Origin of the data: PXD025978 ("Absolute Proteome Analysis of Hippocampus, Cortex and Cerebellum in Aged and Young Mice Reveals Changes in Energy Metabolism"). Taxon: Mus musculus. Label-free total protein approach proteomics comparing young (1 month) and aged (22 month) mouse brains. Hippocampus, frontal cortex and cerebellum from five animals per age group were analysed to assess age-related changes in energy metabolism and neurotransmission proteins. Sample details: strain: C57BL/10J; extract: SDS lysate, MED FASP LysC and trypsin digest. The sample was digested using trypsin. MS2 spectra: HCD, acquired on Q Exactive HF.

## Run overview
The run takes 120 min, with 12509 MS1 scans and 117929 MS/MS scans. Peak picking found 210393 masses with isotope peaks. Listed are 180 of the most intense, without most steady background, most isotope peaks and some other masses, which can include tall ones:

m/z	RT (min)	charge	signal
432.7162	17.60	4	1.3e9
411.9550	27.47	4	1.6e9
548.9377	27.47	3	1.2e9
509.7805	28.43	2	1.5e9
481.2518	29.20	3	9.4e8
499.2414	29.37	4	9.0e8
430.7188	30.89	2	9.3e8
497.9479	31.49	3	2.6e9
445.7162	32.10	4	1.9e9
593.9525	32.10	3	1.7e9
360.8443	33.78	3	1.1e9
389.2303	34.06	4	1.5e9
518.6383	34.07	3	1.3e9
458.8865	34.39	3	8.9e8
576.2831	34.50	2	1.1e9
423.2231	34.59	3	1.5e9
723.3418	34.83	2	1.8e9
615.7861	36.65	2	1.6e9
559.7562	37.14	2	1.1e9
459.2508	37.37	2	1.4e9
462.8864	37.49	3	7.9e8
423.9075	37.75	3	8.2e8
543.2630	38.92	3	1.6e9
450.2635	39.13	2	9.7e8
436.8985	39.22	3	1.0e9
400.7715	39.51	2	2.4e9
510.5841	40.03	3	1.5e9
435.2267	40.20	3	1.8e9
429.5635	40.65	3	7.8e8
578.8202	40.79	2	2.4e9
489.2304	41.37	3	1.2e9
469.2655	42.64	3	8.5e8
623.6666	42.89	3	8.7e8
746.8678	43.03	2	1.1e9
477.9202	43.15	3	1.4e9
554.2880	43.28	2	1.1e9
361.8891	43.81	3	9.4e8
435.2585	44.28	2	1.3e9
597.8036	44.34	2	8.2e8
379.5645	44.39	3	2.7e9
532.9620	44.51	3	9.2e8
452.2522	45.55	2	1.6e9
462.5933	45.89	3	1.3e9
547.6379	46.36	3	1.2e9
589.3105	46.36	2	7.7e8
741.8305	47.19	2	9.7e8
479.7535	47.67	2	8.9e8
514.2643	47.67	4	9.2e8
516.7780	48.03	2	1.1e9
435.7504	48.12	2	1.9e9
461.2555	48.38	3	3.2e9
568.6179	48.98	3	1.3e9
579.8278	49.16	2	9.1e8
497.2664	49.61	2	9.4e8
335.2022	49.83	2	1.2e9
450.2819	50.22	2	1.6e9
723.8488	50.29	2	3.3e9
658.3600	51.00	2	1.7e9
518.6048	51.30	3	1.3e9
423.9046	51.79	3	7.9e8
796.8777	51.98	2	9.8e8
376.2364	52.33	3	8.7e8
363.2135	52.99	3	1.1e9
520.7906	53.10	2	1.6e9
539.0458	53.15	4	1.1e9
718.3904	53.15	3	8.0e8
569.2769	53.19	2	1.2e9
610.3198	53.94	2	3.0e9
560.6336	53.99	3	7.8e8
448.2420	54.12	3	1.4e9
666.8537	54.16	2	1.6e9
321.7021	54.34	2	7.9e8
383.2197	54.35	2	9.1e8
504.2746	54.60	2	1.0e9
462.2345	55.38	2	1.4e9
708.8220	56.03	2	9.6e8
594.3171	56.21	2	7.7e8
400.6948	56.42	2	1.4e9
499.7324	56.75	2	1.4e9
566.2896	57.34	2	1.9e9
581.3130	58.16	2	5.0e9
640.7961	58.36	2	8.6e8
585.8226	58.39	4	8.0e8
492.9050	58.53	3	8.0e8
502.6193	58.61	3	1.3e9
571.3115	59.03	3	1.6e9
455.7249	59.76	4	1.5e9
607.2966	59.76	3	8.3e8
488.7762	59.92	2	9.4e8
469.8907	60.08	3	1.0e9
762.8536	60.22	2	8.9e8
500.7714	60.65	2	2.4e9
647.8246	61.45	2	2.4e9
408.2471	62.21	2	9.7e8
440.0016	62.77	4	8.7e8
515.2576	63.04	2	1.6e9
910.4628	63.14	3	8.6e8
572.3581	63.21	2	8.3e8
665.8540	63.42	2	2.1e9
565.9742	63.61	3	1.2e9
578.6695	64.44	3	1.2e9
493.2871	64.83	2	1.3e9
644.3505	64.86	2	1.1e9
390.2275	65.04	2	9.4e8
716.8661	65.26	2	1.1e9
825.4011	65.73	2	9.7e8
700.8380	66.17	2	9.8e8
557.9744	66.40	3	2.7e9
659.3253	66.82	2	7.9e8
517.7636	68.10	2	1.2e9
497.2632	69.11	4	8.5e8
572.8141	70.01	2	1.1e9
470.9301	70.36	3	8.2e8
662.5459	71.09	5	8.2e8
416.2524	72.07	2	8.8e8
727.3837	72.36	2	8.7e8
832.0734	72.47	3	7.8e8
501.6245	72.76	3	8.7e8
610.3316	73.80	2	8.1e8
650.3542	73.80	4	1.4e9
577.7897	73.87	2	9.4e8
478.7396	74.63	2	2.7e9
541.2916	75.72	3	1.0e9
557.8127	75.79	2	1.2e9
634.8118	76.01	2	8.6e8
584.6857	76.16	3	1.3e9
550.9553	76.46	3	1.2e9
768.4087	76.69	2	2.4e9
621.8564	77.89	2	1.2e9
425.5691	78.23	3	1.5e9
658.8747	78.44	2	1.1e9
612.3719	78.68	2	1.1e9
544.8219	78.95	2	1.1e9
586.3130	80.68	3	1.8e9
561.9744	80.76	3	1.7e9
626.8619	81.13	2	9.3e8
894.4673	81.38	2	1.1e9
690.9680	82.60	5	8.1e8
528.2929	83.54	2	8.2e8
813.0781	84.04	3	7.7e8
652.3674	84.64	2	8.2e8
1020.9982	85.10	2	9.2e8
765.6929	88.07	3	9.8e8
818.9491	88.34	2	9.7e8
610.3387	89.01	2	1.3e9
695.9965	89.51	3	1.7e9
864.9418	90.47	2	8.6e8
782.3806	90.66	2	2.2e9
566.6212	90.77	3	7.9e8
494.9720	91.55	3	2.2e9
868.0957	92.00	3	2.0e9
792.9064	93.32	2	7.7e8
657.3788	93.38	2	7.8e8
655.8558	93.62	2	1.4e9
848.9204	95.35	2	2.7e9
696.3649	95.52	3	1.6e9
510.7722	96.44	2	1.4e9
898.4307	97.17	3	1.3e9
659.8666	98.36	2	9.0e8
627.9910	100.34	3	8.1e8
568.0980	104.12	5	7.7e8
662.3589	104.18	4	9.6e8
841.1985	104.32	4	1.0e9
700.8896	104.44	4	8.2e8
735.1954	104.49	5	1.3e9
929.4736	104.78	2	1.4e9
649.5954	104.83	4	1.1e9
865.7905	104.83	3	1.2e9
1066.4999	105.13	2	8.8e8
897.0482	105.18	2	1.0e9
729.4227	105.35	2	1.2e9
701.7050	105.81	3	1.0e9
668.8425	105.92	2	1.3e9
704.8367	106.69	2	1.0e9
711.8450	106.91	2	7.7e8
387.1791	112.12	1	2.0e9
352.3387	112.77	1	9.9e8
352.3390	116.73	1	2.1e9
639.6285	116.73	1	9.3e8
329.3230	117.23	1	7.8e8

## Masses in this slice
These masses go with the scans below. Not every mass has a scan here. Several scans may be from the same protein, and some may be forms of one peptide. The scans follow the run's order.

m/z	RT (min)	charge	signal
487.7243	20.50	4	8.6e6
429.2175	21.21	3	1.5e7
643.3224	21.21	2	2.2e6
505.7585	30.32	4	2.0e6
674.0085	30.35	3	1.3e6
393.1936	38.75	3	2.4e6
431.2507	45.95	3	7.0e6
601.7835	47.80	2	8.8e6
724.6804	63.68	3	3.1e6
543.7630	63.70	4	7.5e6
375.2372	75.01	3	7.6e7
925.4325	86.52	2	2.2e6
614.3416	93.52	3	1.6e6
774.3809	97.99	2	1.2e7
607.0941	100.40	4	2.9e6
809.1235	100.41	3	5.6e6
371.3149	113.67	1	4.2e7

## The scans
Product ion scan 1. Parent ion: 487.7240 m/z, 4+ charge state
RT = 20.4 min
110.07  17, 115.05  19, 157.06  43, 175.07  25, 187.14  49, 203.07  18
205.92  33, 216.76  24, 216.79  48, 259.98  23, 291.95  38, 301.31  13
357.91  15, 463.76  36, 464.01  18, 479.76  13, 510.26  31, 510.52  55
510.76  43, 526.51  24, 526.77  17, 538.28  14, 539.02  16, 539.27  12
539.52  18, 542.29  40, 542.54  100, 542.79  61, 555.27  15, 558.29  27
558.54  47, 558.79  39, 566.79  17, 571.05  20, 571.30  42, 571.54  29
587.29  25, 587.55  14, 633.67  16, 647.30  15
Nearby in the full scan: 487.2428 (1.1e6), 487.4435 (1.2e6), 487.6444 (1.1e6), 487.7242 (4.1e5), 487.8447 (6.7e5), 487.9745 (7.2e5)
Sequence: no peptide assigned

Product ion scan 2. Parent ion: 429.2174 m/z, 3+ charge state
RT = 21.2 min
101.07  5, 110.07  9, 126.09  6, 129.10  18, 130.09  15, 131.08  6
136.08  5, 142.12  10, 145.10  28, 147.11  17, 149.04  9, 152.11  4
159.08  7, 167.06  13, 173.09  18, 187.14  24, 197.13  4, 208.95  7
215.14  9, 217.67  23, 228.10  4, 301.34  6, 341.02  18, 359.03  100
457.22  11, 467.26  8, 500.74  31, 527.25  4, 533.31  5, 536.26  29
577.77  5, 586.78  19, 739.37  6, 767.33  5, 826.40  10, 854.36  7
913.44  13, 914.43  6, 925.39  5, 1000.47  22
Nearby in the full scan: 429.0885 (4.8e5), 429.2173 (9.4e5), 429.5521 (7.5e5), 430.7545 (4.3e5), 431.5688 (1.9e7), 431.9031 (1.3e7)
Sequence: ITASSSFRSSDK (0.99)
From: Endophilin-A2 (Sh3gl1, Q62419)
Fragment annotation:
101.07  5 ?, 110.07  9 ?, 126.09  6 ?, 129.10  18 y1-18, 130.09  15 y1-17, 131.08  6 ?
136.08  5 ?, 142.12  10 ?, 145.10  28 ?, 147.11  17 y1, 149.04  9 ?, 152.11  4 ?
159.08  7 ?, 167.06  13 ?, 173.09  18 ?, 187.14  24 a2, 197.13  4 b2-18, 208.95  7 ?
215.14  9 b2, 217.67  23 ?, 228.10  4 ?, 301.34  6 ?, 341.02  18 ?, 359.03  100 ?
457.22  11 y8^2, 467.26  8 ?, 500.74  31 y9^2, 527.25  4 y10-18^2, 533.31  5 ?, 536.26  29 y10^2
577.77  5 y11-18^2, 586.78  19 y11^2, 739.37  6 y6, 767.33  5 ?, 826.40  10 y7, 854.36  7 ?
913.44  13 y8, 914.43  6 ?, 925.39  5 ?, 1000.47  22 y9

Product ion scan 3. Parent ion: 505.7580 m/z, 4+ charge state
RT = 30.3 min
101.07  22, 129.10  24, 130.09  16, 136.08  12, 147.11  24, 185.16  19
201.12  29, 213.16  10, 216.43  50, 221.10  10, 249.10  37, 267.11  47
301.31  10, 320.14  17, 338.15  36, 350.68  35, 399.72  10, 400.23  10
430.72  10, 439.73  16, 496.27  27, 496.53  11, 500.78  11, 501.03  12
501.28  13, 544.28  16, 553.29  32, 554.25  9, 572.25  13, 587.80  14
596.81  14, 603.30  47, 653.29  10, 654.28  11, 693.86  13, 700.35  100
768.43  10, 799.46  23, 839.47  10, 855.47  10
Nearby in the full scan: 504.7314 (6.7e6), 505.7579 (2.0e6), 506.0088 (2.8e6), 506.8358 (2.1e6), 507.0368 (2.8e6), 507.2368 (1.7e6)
Sequence: EHAPIRSSLNSQPPTEEK (0.99)
From: E3 ubiquitin-protein ligase MYCBP2 (Mycbp2, Q7TPH6)
Fragment annotation:
101.07  22 imm. Q, 129.10  24 y1-18, 130.09  16 y1-17, 136.08  12 ?, 147.11  24 y1, 185.16  19 ?
201.12  29 int. SL, 213.16  10 ?, 216.43  50 ?, 221.10  10 ?, 249.10  37 b2-18, 267.11  47 b2
301.31  10 ?, 320.14  17 b3-18, 338.15  36 b3, 350.68  35 y6^2, 399.72  10 ?, 400.23  10 ?
430.72  10 b8-18^2, 439.73  16 b8^2, 496.27  27 b9^2, 496.53  11 ?, 500.78  11 ?, 501.03  12 ?
501.28  13 ?, 544.28  16 b10-18^2, 553.29  32 b10^2, 554.25  9 int. PPTEE, 572.25  13 ?, 587.80  14 b11-18^2
596.81  14 b11^2, 603.30  47 y5, 653.29  10 ?, 654.28  11 ?, 693.86  13 ?, 700.35  100 y6
768.43  10 ?, 799.46  23 ?, 839.47  10 ?, 855.47  10 ?

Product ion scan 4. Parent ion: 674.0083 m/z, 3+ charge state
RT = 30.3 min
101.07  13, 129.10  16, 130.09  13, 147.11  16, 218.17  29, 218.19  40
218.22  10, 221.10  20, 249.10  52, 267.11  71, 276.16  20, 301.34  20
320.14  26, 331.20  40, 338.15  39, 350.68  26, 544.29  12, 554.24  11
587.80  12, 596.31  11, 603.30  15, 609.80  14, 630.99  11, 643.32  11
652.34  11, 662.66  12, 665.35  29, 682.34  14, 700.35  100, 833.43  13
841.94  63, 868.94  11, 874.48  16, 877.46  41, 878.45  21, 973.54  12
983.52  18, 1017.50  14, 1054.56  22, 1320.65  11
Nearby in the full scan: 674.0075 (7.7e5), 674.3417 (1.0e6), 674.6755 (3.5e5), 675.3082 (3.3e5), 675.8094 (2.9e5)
Same neutral mass as scan 3, in a different charge state and at about the same time. Shared peaks include scan 3's b2, b3, y1, y5, y6 and y6^2.
Sequence: EHAPIRSSLNSQPPTEEK (0.90)
From: E3 ubiquitin-protein ligase MYCBP2 (Mycbp2, Q7TPH6)
Fragment annotation:
101.07  13 imm. Q, 129.10  16 y1-18, 130.09  13 y1-17, 147.11  16 y1, 218.17  29 ?, 218.19  40 ?
218.22  10 ?, 221.10  20 ?, 249.10  52 b2-18, 267.11  71 b2, 276.16  20 y2, 301.34  20 ?
320.14  26 b3-18, 331.20  40 ?, 338.15  39 b3, 350.68  26 y6^2, 544.29  12 b10-18^2, 554.24  11 int. PPTEE
587.80  12 b11-18^2, 596.31  11 ?, 603.30  15 y5, 609.80  14 ?, 630.99  11 y17^3, 643.32  11 ?
652.34  11 ?, 662.66  12 ?, 665.35  29 ?, 682.34  14 y6-18, 700.35  100 y6, 833.43  13 y15-17^2
841.94  63 y15^2, 868.94  11 y16-17^2, 874.48  16 ?, 877.46  41 y16^2, 878.45  21 b8, 973.54  12 ?
983.52  18 ?, 1017.50  14 ?, 1054.56  22 ?, 1320.65  11 b12

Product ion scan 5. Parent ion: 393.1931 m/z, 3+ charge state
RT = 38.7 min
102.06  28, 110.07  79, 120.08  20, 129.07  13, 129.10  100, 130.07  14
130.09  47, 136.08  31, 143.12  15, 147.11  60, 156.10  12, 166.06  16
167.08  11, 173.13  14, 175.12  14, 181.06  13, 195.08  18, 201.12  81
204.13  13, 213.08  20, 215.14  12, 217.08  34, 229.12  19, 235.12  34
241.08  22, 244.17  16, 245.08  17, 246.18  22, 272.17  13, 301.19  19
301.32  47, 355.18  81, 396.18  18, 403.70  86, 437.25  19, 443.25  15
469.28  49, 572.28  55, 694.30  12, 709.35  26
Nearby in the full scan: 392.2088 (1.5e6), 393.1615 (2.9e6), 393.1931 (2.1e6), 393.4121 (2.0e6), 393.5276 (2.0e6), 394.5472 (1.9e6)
Sequence: EELPHCPAGPK (0.99)
From: E3 ubiquitin-protein ligase MYCBP2 (Mycbp2, Q7TPH6)
Fragment annotation:
102.06  28 a1, 110.07  79 imm. H, 120.08  20 ?, 129.07  13 int. AG, 129.10  100 y1-18, 130.07  14 ?
130.09  47 y1-17, 136.08  31 ?, 143.12  15 ?, 147.11  60 y1, 156.10  12 ?, 166.06  16 ?
167.08  11 ?, 173.13  14 ?, 175.12  14 ?, 181.06  13 ?, 195.08  18 ?, 201.12  81 ?
204.13  13 ?, 213.08  20 ?, 215.14  12 ?, 217.08  34 ?, 229.12  19 ?, 235.12  34 int. PH
241.08  22 b2-18, 244.17  16 y2, 245.08  17 ?, 246.18  22 ?, 272.17  13 ?, 301.19  19 y3
301.32  47 ?, 355.18  81 y7^2, 396.18  18 ?, 403.70  86 y8^2, 437.25  19 ?, 443.25  15 ?
469.28  49 y5, 572.28  55 y6, 694.30  12 ?, 709.35  26 y7

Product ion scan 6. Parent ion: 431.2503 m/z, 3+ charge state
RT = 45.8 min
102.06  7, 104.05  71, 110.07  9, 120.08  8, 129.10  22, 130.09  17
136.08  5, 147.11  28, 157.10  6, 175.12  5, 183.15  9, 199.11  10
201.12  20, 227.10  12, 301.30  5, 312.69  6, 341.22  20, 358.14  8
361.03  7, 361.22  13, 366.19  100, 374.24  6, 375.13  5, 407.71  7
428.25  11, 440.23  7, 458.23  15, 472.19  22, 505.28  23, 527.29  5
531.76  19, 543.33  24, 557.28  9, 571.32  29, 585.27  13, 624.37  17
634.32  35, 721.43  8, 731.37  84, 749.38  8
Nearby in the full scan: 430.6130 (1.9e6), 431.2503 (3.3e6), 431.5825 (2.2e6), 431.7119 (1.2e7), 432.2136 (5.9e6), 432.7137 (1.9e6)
Sequence: REATLPPVSPPK (0.99)
From: Eukaryotic translation initiation factor 4 gamma 1 (Eif4g1, Q6NZJ6)
Fragment annotation:
102.06  7 imm. E, 104.05  71 ?, 110.07  9 ?, 120.08  8 ?, 129.10  22 y1-18, 130.09  17 y1-17
136.08  5 ?, 147.11  28 y1, 157.10  6 ?, 175.12  5 ?, 183.15  9 ?, 199.11  10 ?
201.12  20 ?, 227.10  12 ?, 301.30  5 ?, 312.69  6 y6^2, 341.22  20 y3, 358.14  8 ?
361.03  7 ?, 361.22  13 y7^2, 366.19  100 ?, 374.24  6 ?, 375.13  5 ?, 407.71  7 ?
428.25  11 y4, 440.23  7 b4-18, 458.23  15 b4, 472.19  22 ?, 505.28  23 ?, 527.29  5 ?
531.76  19 ?, 543.33  24 a5, 557.28  9 ?, 571.32  29 b5, 585.27  13 ?, 624.37  17 y6
634.32  35 ?, 721.43  8 y7, 731.37  84 ?, 749.38  8 ?

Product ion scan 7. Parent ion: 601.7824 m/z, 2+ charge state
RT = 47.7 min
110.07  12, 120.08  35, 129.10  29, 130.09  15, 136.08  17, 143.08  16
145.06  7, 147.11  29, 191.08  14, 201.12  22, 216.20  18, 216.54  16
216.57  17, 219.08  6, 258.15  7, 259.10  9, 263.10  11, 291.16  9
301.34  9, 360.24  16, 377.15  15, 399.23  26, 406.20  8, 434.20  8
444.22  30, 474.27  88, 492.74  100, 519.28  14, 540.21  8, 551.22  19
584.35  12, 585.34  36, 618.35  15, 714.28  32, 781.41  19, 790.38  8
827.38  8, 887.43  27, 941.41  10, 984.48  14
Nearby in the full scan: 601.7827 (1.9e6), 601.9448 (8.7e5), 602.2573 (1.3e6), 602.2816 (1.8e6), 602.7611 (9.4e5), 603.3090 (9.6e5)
Sequence: SMPPLDQPSCK (0.99)
From: Endophilin-A2 (Sh3gl1, Q62419)
Fragment annotation:
110.07  12 ?, 120.08  35 ?, 129.10  29 y1-18, 130.09  15 y1-17, 136.08  17 ?, 143.08  16 ?
145.06  7 ?, 147.11  29 y1, 191.08  14 a2, 201.12  22 ?, 216.20  18 ?, 216.54  16 ?
216.57  17 ?, 219.08  6 b2, 258.15  7 ?, 259.10  9 ?, 263.10  11 ?, 291.16  9 ?
301.34  9 ?, 360.24  16 ?, 377.15  15 ?, 399.23  26 ?, 406.20  8 ?, 434.20  8 y4
444.22  30 y8^2, 474.27  88 ?, 492.74  100 y9^2, 519.28  14 ?, 540.21  8 ?, 551.22  19 ?
584.35  12 ?, 585.34  36 ?, 618.35  15 ?, 714.28  32 ?, 781.41  19 ?, 790.38  8 ?
827.38  8 ?, 887.43  27 y8, 941.41  10 ?, 984.48  14 y9

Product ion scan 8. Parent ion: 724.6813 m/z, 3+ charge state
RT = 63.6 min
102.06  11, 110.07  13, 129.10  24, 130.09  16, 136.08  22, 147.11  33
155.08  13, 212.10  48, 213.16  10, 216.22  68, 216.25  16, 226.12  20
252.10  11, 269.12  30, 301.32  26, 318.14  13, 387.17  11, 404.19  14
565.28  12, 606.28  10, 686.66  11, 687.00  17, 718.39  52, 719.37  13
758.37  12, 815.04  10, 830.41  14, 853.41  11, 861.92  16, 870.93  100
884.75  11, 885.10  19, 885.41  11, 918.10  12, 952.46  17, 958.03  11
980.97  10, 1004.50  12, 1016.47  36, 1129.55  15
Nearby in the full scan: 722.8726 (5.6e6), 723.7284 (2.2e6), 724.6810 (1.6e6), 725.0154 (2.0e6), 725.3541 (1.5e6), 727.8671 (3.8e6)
Sequence: NPGYPQSEGLLGECMVRHGK (0.90)
From: Endophilin-A2 (Sh3gl1, Q62419)
Fragment annotation:
102.06  11 imm. E, 110.07  13 imm. H, 129.10  24 y1-18, 130.09  16 y1-17, 136.08  22 imm. Y, 147.11  33 y1
155.08  13 int. PG, 212.10  48 b2, 213.16  10 ?, 216.22  68 ?, 216.25  16 ?, 226.12  20 int. PQ
252.10  11 b3-17, 269.12  30 b3, 301.32  26 ?, 318.14  13 int. PGY, 387.17  11 ?, 404.19  14 ?
565.28  12 y10^2, 606.28  10 ?, 686.66  11 y19^3, 687.00  17 y19^3 13C, 718.39  52 ?, 719.37  13 ?
758.37  12 y14^2, 815.04  10 ?, 830.41  14 y7, 853.41  11 ?, 861.92  16 y16-18^2, 870.93  100 y16^2
884.75  11 ?, 885.10  19 ?, 885.41  11 ?, 918.10  12 ?, 952.46  17 y17^2, 958.03  11 ?
980.97  10 y18^2, 1004.50  12 ?, 1016.47  36 y9, 1129.55  15 y10

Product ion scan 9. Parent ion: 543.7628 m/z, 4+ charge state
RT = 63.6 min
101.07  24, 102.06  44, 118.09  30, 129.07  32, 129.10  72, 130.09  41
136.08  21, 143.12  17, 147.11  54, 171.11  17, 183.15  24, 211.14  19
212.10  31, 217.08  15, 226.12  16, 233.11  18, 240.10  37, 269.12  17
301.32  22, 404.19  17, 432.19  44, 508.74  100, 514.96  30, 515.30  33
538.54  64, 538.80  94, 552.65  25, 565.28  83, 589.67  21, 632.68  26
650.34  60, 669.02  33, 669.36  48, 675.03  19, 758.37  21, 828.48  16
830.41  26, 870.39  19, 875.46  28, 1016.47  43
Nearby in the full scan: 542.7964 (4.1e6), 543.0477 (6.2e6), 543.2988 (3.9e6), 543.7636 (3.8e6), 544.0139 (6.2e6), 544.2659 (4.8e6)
Same neutral mass as scan 8, in a different charge state and at about the same time. The peaks in common include scan 8's b2, b3, y1, y7, y9, y10^2 and y14^2.
Sequence: NPGYPQSEGLLGECMVRHGK (0.90)
From: Endophilin-A2 (Sh3gl1, Q62419)
Fragment annotation:
101.07  24 imm. Q, 102.06  44 imm. E, 118.09  30 ?, 129.07  32 ?, 129.10  72 y1-18, 130.09  41 y1-17
136.08  21 imm. Y, 143.12  17 ?, 147.11  54 y1, 171.11  17 ?, 183.15  24 ?, 211.14  19 ?
212.10  31 b2, 217.08  15 ?, 226.12  16 ?, 233.11  18 ?, 240.10  37 ?, 269.12  17 b3
301.32  22 ?, 404.19  17 a4, 432.19  44 b4, 508.74  100 y9^2, 514.96  30 ?, 515.30  33 ?
538.54  64 ?, 538.80  94 ?, 552.65  25 ?, 565.28  83 y10^2, 589.67  21 ?, 632.68  26 ?
650.34  60 y12^2, 669.02  33 ?, 669.36  48 ?, 675.03  19 ?, 758.37  21 y14^2, 828.48  16 ?
830.41  26 y7, 870.39  19 ?, 875.46  28 ?, 1016.47  43 y9

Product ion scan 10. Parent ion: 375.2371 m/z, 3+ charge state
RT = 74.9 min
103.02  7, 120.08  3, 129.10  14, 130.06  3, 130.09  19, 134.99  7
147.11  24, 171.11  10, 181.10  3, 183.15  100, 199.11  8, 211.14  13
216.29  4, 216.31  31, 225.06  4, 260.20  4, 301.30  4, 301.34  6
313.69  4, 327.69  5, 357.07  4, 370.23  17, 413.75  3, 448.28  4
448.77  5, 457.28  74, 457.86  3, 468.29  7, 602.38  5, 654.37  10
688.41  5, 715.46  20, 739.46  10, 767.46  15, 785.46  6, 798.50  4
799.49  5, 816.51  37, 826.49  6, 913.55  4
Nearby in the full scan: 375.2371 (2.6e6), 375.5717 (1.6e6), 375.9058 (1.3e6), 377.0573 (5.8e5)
Sequence: unidentified

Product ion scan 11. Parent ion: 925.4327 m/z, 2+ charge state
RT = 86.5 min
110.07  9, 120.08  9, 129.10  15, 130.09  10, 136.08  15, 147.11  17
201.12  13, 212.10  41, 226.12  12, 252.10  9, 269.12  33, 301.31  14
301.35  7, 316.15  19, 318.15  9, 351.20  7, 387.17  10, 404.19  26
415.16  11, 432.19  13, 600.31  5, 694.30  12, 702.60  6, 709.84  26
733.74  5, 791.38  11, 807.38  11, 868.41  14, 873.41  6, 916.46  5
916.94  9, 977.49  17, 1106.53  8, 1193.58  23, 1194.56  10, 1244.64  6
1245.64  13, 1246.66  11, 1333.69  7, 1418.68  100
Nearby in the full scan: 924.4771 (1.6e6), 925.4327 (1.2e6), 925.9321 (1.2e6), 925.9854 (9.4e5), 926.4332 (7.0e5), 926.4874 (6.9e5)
Relative to scan 8, the neutral mass is about 322.17 Da lighter. The peaks in common include scan 8's b2 and b3. Shifted by that mass, divided by the ion's charge: scan 8's y9 to 694.30 (y6 here), y10 to 807.38 (y7 here), y16^2 to 709.84 (y13^2 here), y17^2 to 791.38 (y14^2 here).
Sequence: NPGYPQSEGLLGECMVR (0.99)
From: Endophilin-A2 (Sh3gl1, Q62419)
Fragment annotation:
110.07  9 ?, 120.08  9 ?, 129.10  15 ?, 130.09  10 ?, 136.08  15 imm. Y, 147.11  17 ?
201.12  13 ?, 212.10  41 b2, 226.12  12 int. PQ, 252.10  9 b3-17, 269.12  33 b3, 301.31  14 ?
301.35  7 ?, 316.15  19 ?, 318.15  9 ?, 351.20  7 ?, 387.17  10 ?, 404.19  26 a4
415.16  11 b4-17, 432.19  13 b4, 600.31  5 ?, 694.30  12 y6, 702.60  6 ?, 709.84  26 y13^2
733.74  5 ?, 791.38  11 y14^2, 807.38  11 y7, 868.41  14 y16^2, 873.41  6 ?, 916.46  5 ?
916.94  9 ?, 977.49  17 y9, 1106.53  8 y10, 1193.58  23 ?, 1194.56  10 ?, 1244.64  6 ?
1245.64  13 ?, 1246.66  11 ?, 1333.69  7 ?, 1418.68  100 y13

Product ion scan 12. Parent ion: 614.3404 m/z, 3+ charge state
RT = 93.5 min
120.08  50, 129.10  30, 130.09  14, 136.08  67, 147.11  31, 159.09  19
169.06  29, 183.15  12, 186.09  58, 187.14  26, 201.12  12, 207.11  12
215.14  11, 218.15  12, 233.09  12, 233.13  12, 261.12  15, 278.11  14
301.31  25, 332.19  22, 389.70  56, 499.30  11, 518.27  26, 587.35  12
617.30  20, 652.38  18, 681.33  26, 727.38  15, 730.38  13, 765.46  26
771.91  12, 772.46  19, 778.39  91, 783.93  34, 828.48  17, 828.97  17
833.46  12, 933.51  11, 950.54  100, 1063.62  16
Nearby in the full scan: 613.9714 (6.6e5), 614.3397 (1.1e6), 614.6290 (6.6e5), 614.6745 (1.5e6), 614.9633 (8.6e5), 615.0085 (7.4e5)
Sequence: GQLGRPILDIPYWNAK (0.99)
From: E3 ubiquitin-protein ligase MYCBP2 (Mycbp2, Q7TPH6)
Fragment annotation:
120.08  50 ?, 129.10  30 y1-18, 130.09  14 y1-17, 136.08  67 imm. Y, 147.11  31 y1, 159.09  19 imm. W
169.06  29 b2-17, 183.15  12 ?, 186.09  58 b2, 187.14  26 ?, 201.12  12 y2-17, 207.11  12 ?
215.14  11 ?, 218.15  12 y2, 233.09  12 ?, 233.13  12 int. PY-28, 261.12  15 int. PY, 278.11  14 ?
301.31  25 ?, 332.19  22 y3, 389.70  56 y6^2, 499.30  11 ?, 518.27  26 y4, 587.35  12 ?
617.30  20 ?, 652.38  18 ?, 681.33  26 y5, 727.38  15 ?, 730.38  13 ?, 765.46  26 ?
771.91  12 y13^2, 772.46  19 ?, 778.39  91 y6, 783.93  34 ?, 828.48  17 y14^2, 828.97  17 ?
833.46  12 ?, 933.51  11 b9-17, 950.54  100 b9, 1063.62  16 b10

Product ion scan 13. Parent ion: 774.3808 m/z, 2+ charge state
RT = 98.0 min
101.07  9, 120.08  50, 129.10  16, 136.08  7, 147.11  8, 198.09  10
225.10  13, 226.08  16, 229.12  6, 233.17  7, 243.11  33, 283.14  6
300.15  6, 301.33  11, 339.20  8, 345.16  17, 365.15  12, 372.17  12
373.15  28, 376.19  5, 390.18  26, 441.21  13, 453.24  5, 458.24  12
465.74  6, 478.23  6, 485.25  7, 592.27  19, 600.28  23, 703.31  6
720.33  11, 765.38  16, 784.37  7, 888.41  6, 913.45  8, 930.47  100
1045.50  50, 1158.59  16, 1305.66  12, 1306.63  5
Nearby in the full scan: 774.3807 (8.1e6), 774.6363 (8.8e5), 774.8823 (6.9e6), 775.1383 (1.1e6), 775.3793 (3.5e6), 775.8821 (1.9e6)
Sequence: QNFIDPLQNLCDK (0.99)
From: Endophilin-A2 (Sh3gl1, Q62419)
Fragment annotation:
101.07  9 a1, 120.08  50 imm. F, 129.10  16 y1-18, 136.08  7 ?, 147.11  8 y1, 198.09  10 ?
225.10  13 b2-18, 226.08  16 b2-17, 229.12  6 int. ID, 233.17  7 ?, 243.11  33 b2, 283.14  6 ?
300.15  6 ?, 301.33  11 ?, 339.20  8 int. PLQ, 345.16  17 ?, 365.15  12 y3, 372.17  12 b3-18
373.15  28 b3-17, 376.19  5 int. FID, 390.18  26 b3, 441.21  13 ?, 453.24  5 int. PLQN, 458.24  12 ?
465.74  6 y8^2, 478.23  6 y4, 485.25  7 b4-18, 592.27  19 y5, 600.28  23 b5-18, 703.31  6 y6-17
720.33  11 y6, 765.38  16 parent-18^2, 784.37  7 ?, 888.41  6 ?, 913.45  8 y8-17, 930.47  100 y8
1045.50  50 y9, 1158.59  16 y10, 1305.66  12 y11, 1306.63  5 ?

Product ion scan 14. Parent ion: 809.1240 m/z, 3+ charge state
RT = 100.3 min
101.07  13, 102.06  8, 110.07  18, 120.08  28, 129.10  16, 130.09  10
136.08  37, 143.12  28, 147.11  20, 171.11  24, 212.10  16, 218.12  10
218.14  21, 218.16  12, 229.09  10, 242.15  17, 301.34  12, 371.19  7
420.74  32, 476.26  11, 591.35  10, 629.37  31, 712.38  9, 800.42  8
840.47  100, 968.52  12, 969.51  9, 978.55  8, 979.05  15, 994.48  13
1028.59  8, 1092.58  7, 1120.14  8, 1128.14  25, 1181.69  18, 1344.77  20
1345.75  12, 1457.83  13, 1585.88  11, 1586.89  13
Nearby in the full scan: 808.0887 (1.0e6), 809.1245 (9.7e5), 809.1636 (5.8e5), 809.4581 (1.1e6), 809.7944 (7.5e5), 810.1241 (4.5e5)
Sequence: AVAEVLVRTIEYLQPNPASRAK (0.90)
From: Endophilin-A2 (Sh3gl1, Q62419)
Fragment annotation:
101.07  13 imm. Q, 102.06  8 imm. E, 110.07  18 ?, 120.08  28 ?, 129.10  16 y1-18, 130.09  10 y1-17
136.08  37 imm. Y, 143.12  28 a2, 147.11  20 y1, 171.11  24 b2, 212.10  16 int. PN, 218.12  10 ?
218.14  21 ?, 218.16  12 ?, 229.09  10 ?, 242.15  17 b3, 301.34  12 ?, 371.19  7 b4
420.74  32 y8^2, 476.26  11 y9-17^2, 591.35  10 b11^2, 629.37  31 y6, 712.38  9 ?, 800.42  8 ?
840.47  100 y8, 968.52  12 y9, 969.51  9 ?, 978.55  8 y17^2, 979.05  15 y17^2 13C, 994.48  13 ?
1028.59  8 ?, 1092.58  7 ?, 1120.14  8 ?, 1128.14  25 y20^2, 1181.69  18 b11, 1344.77  20 b12
1345.75  12 ?, 1457.83  13 b13, 1585.88  11 b14, 1586.89  13 b14 13C

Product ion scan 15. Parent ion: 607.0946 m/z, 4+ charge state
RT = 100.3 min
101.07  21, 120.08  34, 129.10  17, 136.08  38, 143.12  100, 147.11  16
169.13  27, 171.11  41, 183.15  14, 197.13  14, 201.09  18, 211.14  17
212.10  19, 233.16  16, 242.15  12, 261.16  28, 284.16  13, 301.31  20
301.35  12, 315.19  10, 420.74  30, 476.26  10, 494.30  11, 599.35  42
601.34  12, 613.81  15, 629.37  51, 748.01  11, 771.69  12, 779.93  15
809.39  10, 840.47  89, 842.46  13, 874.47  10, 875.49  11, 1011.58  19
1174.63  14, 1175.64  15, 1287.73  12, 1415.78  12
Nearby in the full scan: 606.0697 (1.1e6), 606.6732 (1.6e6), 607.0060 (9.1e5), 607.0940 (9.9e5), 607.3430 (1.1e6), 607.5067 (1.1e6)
Same neutral mass as scan 14, at another charge and at about the same time. Recurring here: that scan's b2, b3, y1, y6, y8 and y8^2.
Sequence: AVAEVLVRTIEYLQPNPASRAK (0.60); or anything else (0.40)
From: Endophilin-A2 (Sh3gl1, Q62419), if the peptide is right
Fragment annotation:
101.07  21 imm. Q, 120.08  34 ?, 129.10  17 y1-18, 136.08  38 imm. Y, 143.12  100 a2, 147.11  16 y1
169.13  27 ?, 171.11  41 b2, 183.15  14 ?, 197.13  14 ?, 201.09  18 int. AE, 211.14  17 ?
212.10  19 int. PN, 233.16  16 ?, 242.15  12 b3, 261.16  28 ?, 284.16  13 ?, 301.31  20 ?
301.35  12 ?, 315.19  10 y6^2, 420.74  30 y8^2, 476.26  10 y9-17^2, 494.30  11 ?, 599.35  42 ?
601.34  12 ?, 613.81  15 ?, 629.37  51 y6, 748.01  11 ?, 771.69  12 ?, 779.93  15 ?
809.39  10 ?, 840.47  89 y8, 842.46  13 ?, 874.47  10 ?, 875.49  11 ?, 1011.58  19 ?
1174.63  14 ?, 1175.64  15 ?, 1287.73  12 ?, 1415.78  12 ?

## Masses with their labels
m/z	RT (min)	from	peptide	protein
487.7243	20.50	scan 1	not assigned	-
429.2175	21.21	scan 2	ITASSSFRSSDK	Sh3gl1
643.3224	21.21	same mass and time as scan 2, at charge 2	ITASSSFRSSDK	Sh3gl1
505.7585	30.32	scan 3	EHAPIRSSLNSQPPTEEK	Mycbp2
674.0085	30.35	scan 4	EHAPIRSSLNSQPPTEEK	Mycbp2
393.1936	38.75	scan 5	EELPHCPAGPK	Mycbp2
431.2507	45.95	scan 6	REATLPPVSPPK	Eif4g1
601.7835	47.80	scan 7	SMPPLDQPSCK	Sh3gl1
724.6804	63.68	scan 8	NPGYPQSEGLLGECMVRHGK	Sh3gl1
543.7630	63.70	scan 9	NPGYPQSEGLLGECMVRHGK	Sh3gl1
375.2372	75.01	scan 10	not assigned	-
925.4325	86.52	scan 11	NPGYPQSEGLLGECMVR	Sh3gl1
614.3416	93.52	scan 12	GQLGRPILDIPYWNAK	Mycbp2
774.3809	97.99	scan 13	QNFIDPLQNLCDK	Sh3gl1
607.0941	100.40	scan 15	AVAEVLVRTIEYLQPNPASRAK (uncertain)	Sh3gl1, if the peptide is right
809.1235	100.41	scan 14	AVAEVLVRTIEYLQPNPASRAK	Sh3gl1
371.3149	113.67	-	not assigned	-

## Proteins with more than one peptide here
- Scans 2, 7, 8, 9, 11, 13 and 14: 6 peptides of Endophilin-A2 (Sh3gl1, Q62419). These scans cover residues 46-67, 83-102, 137-149, 283-294 and 302-312 of its 368 residues. Scan 15 may belong here too.
- Scans 3, 4, 5 and 12: 3 peptides of E3 ubiquitin-protein ligase MYCBP2 (Mycbp2, Q7TPH6). These scans cover residues 1021-1036, 3136-3153 and 4704-4714 of its 4749 residues.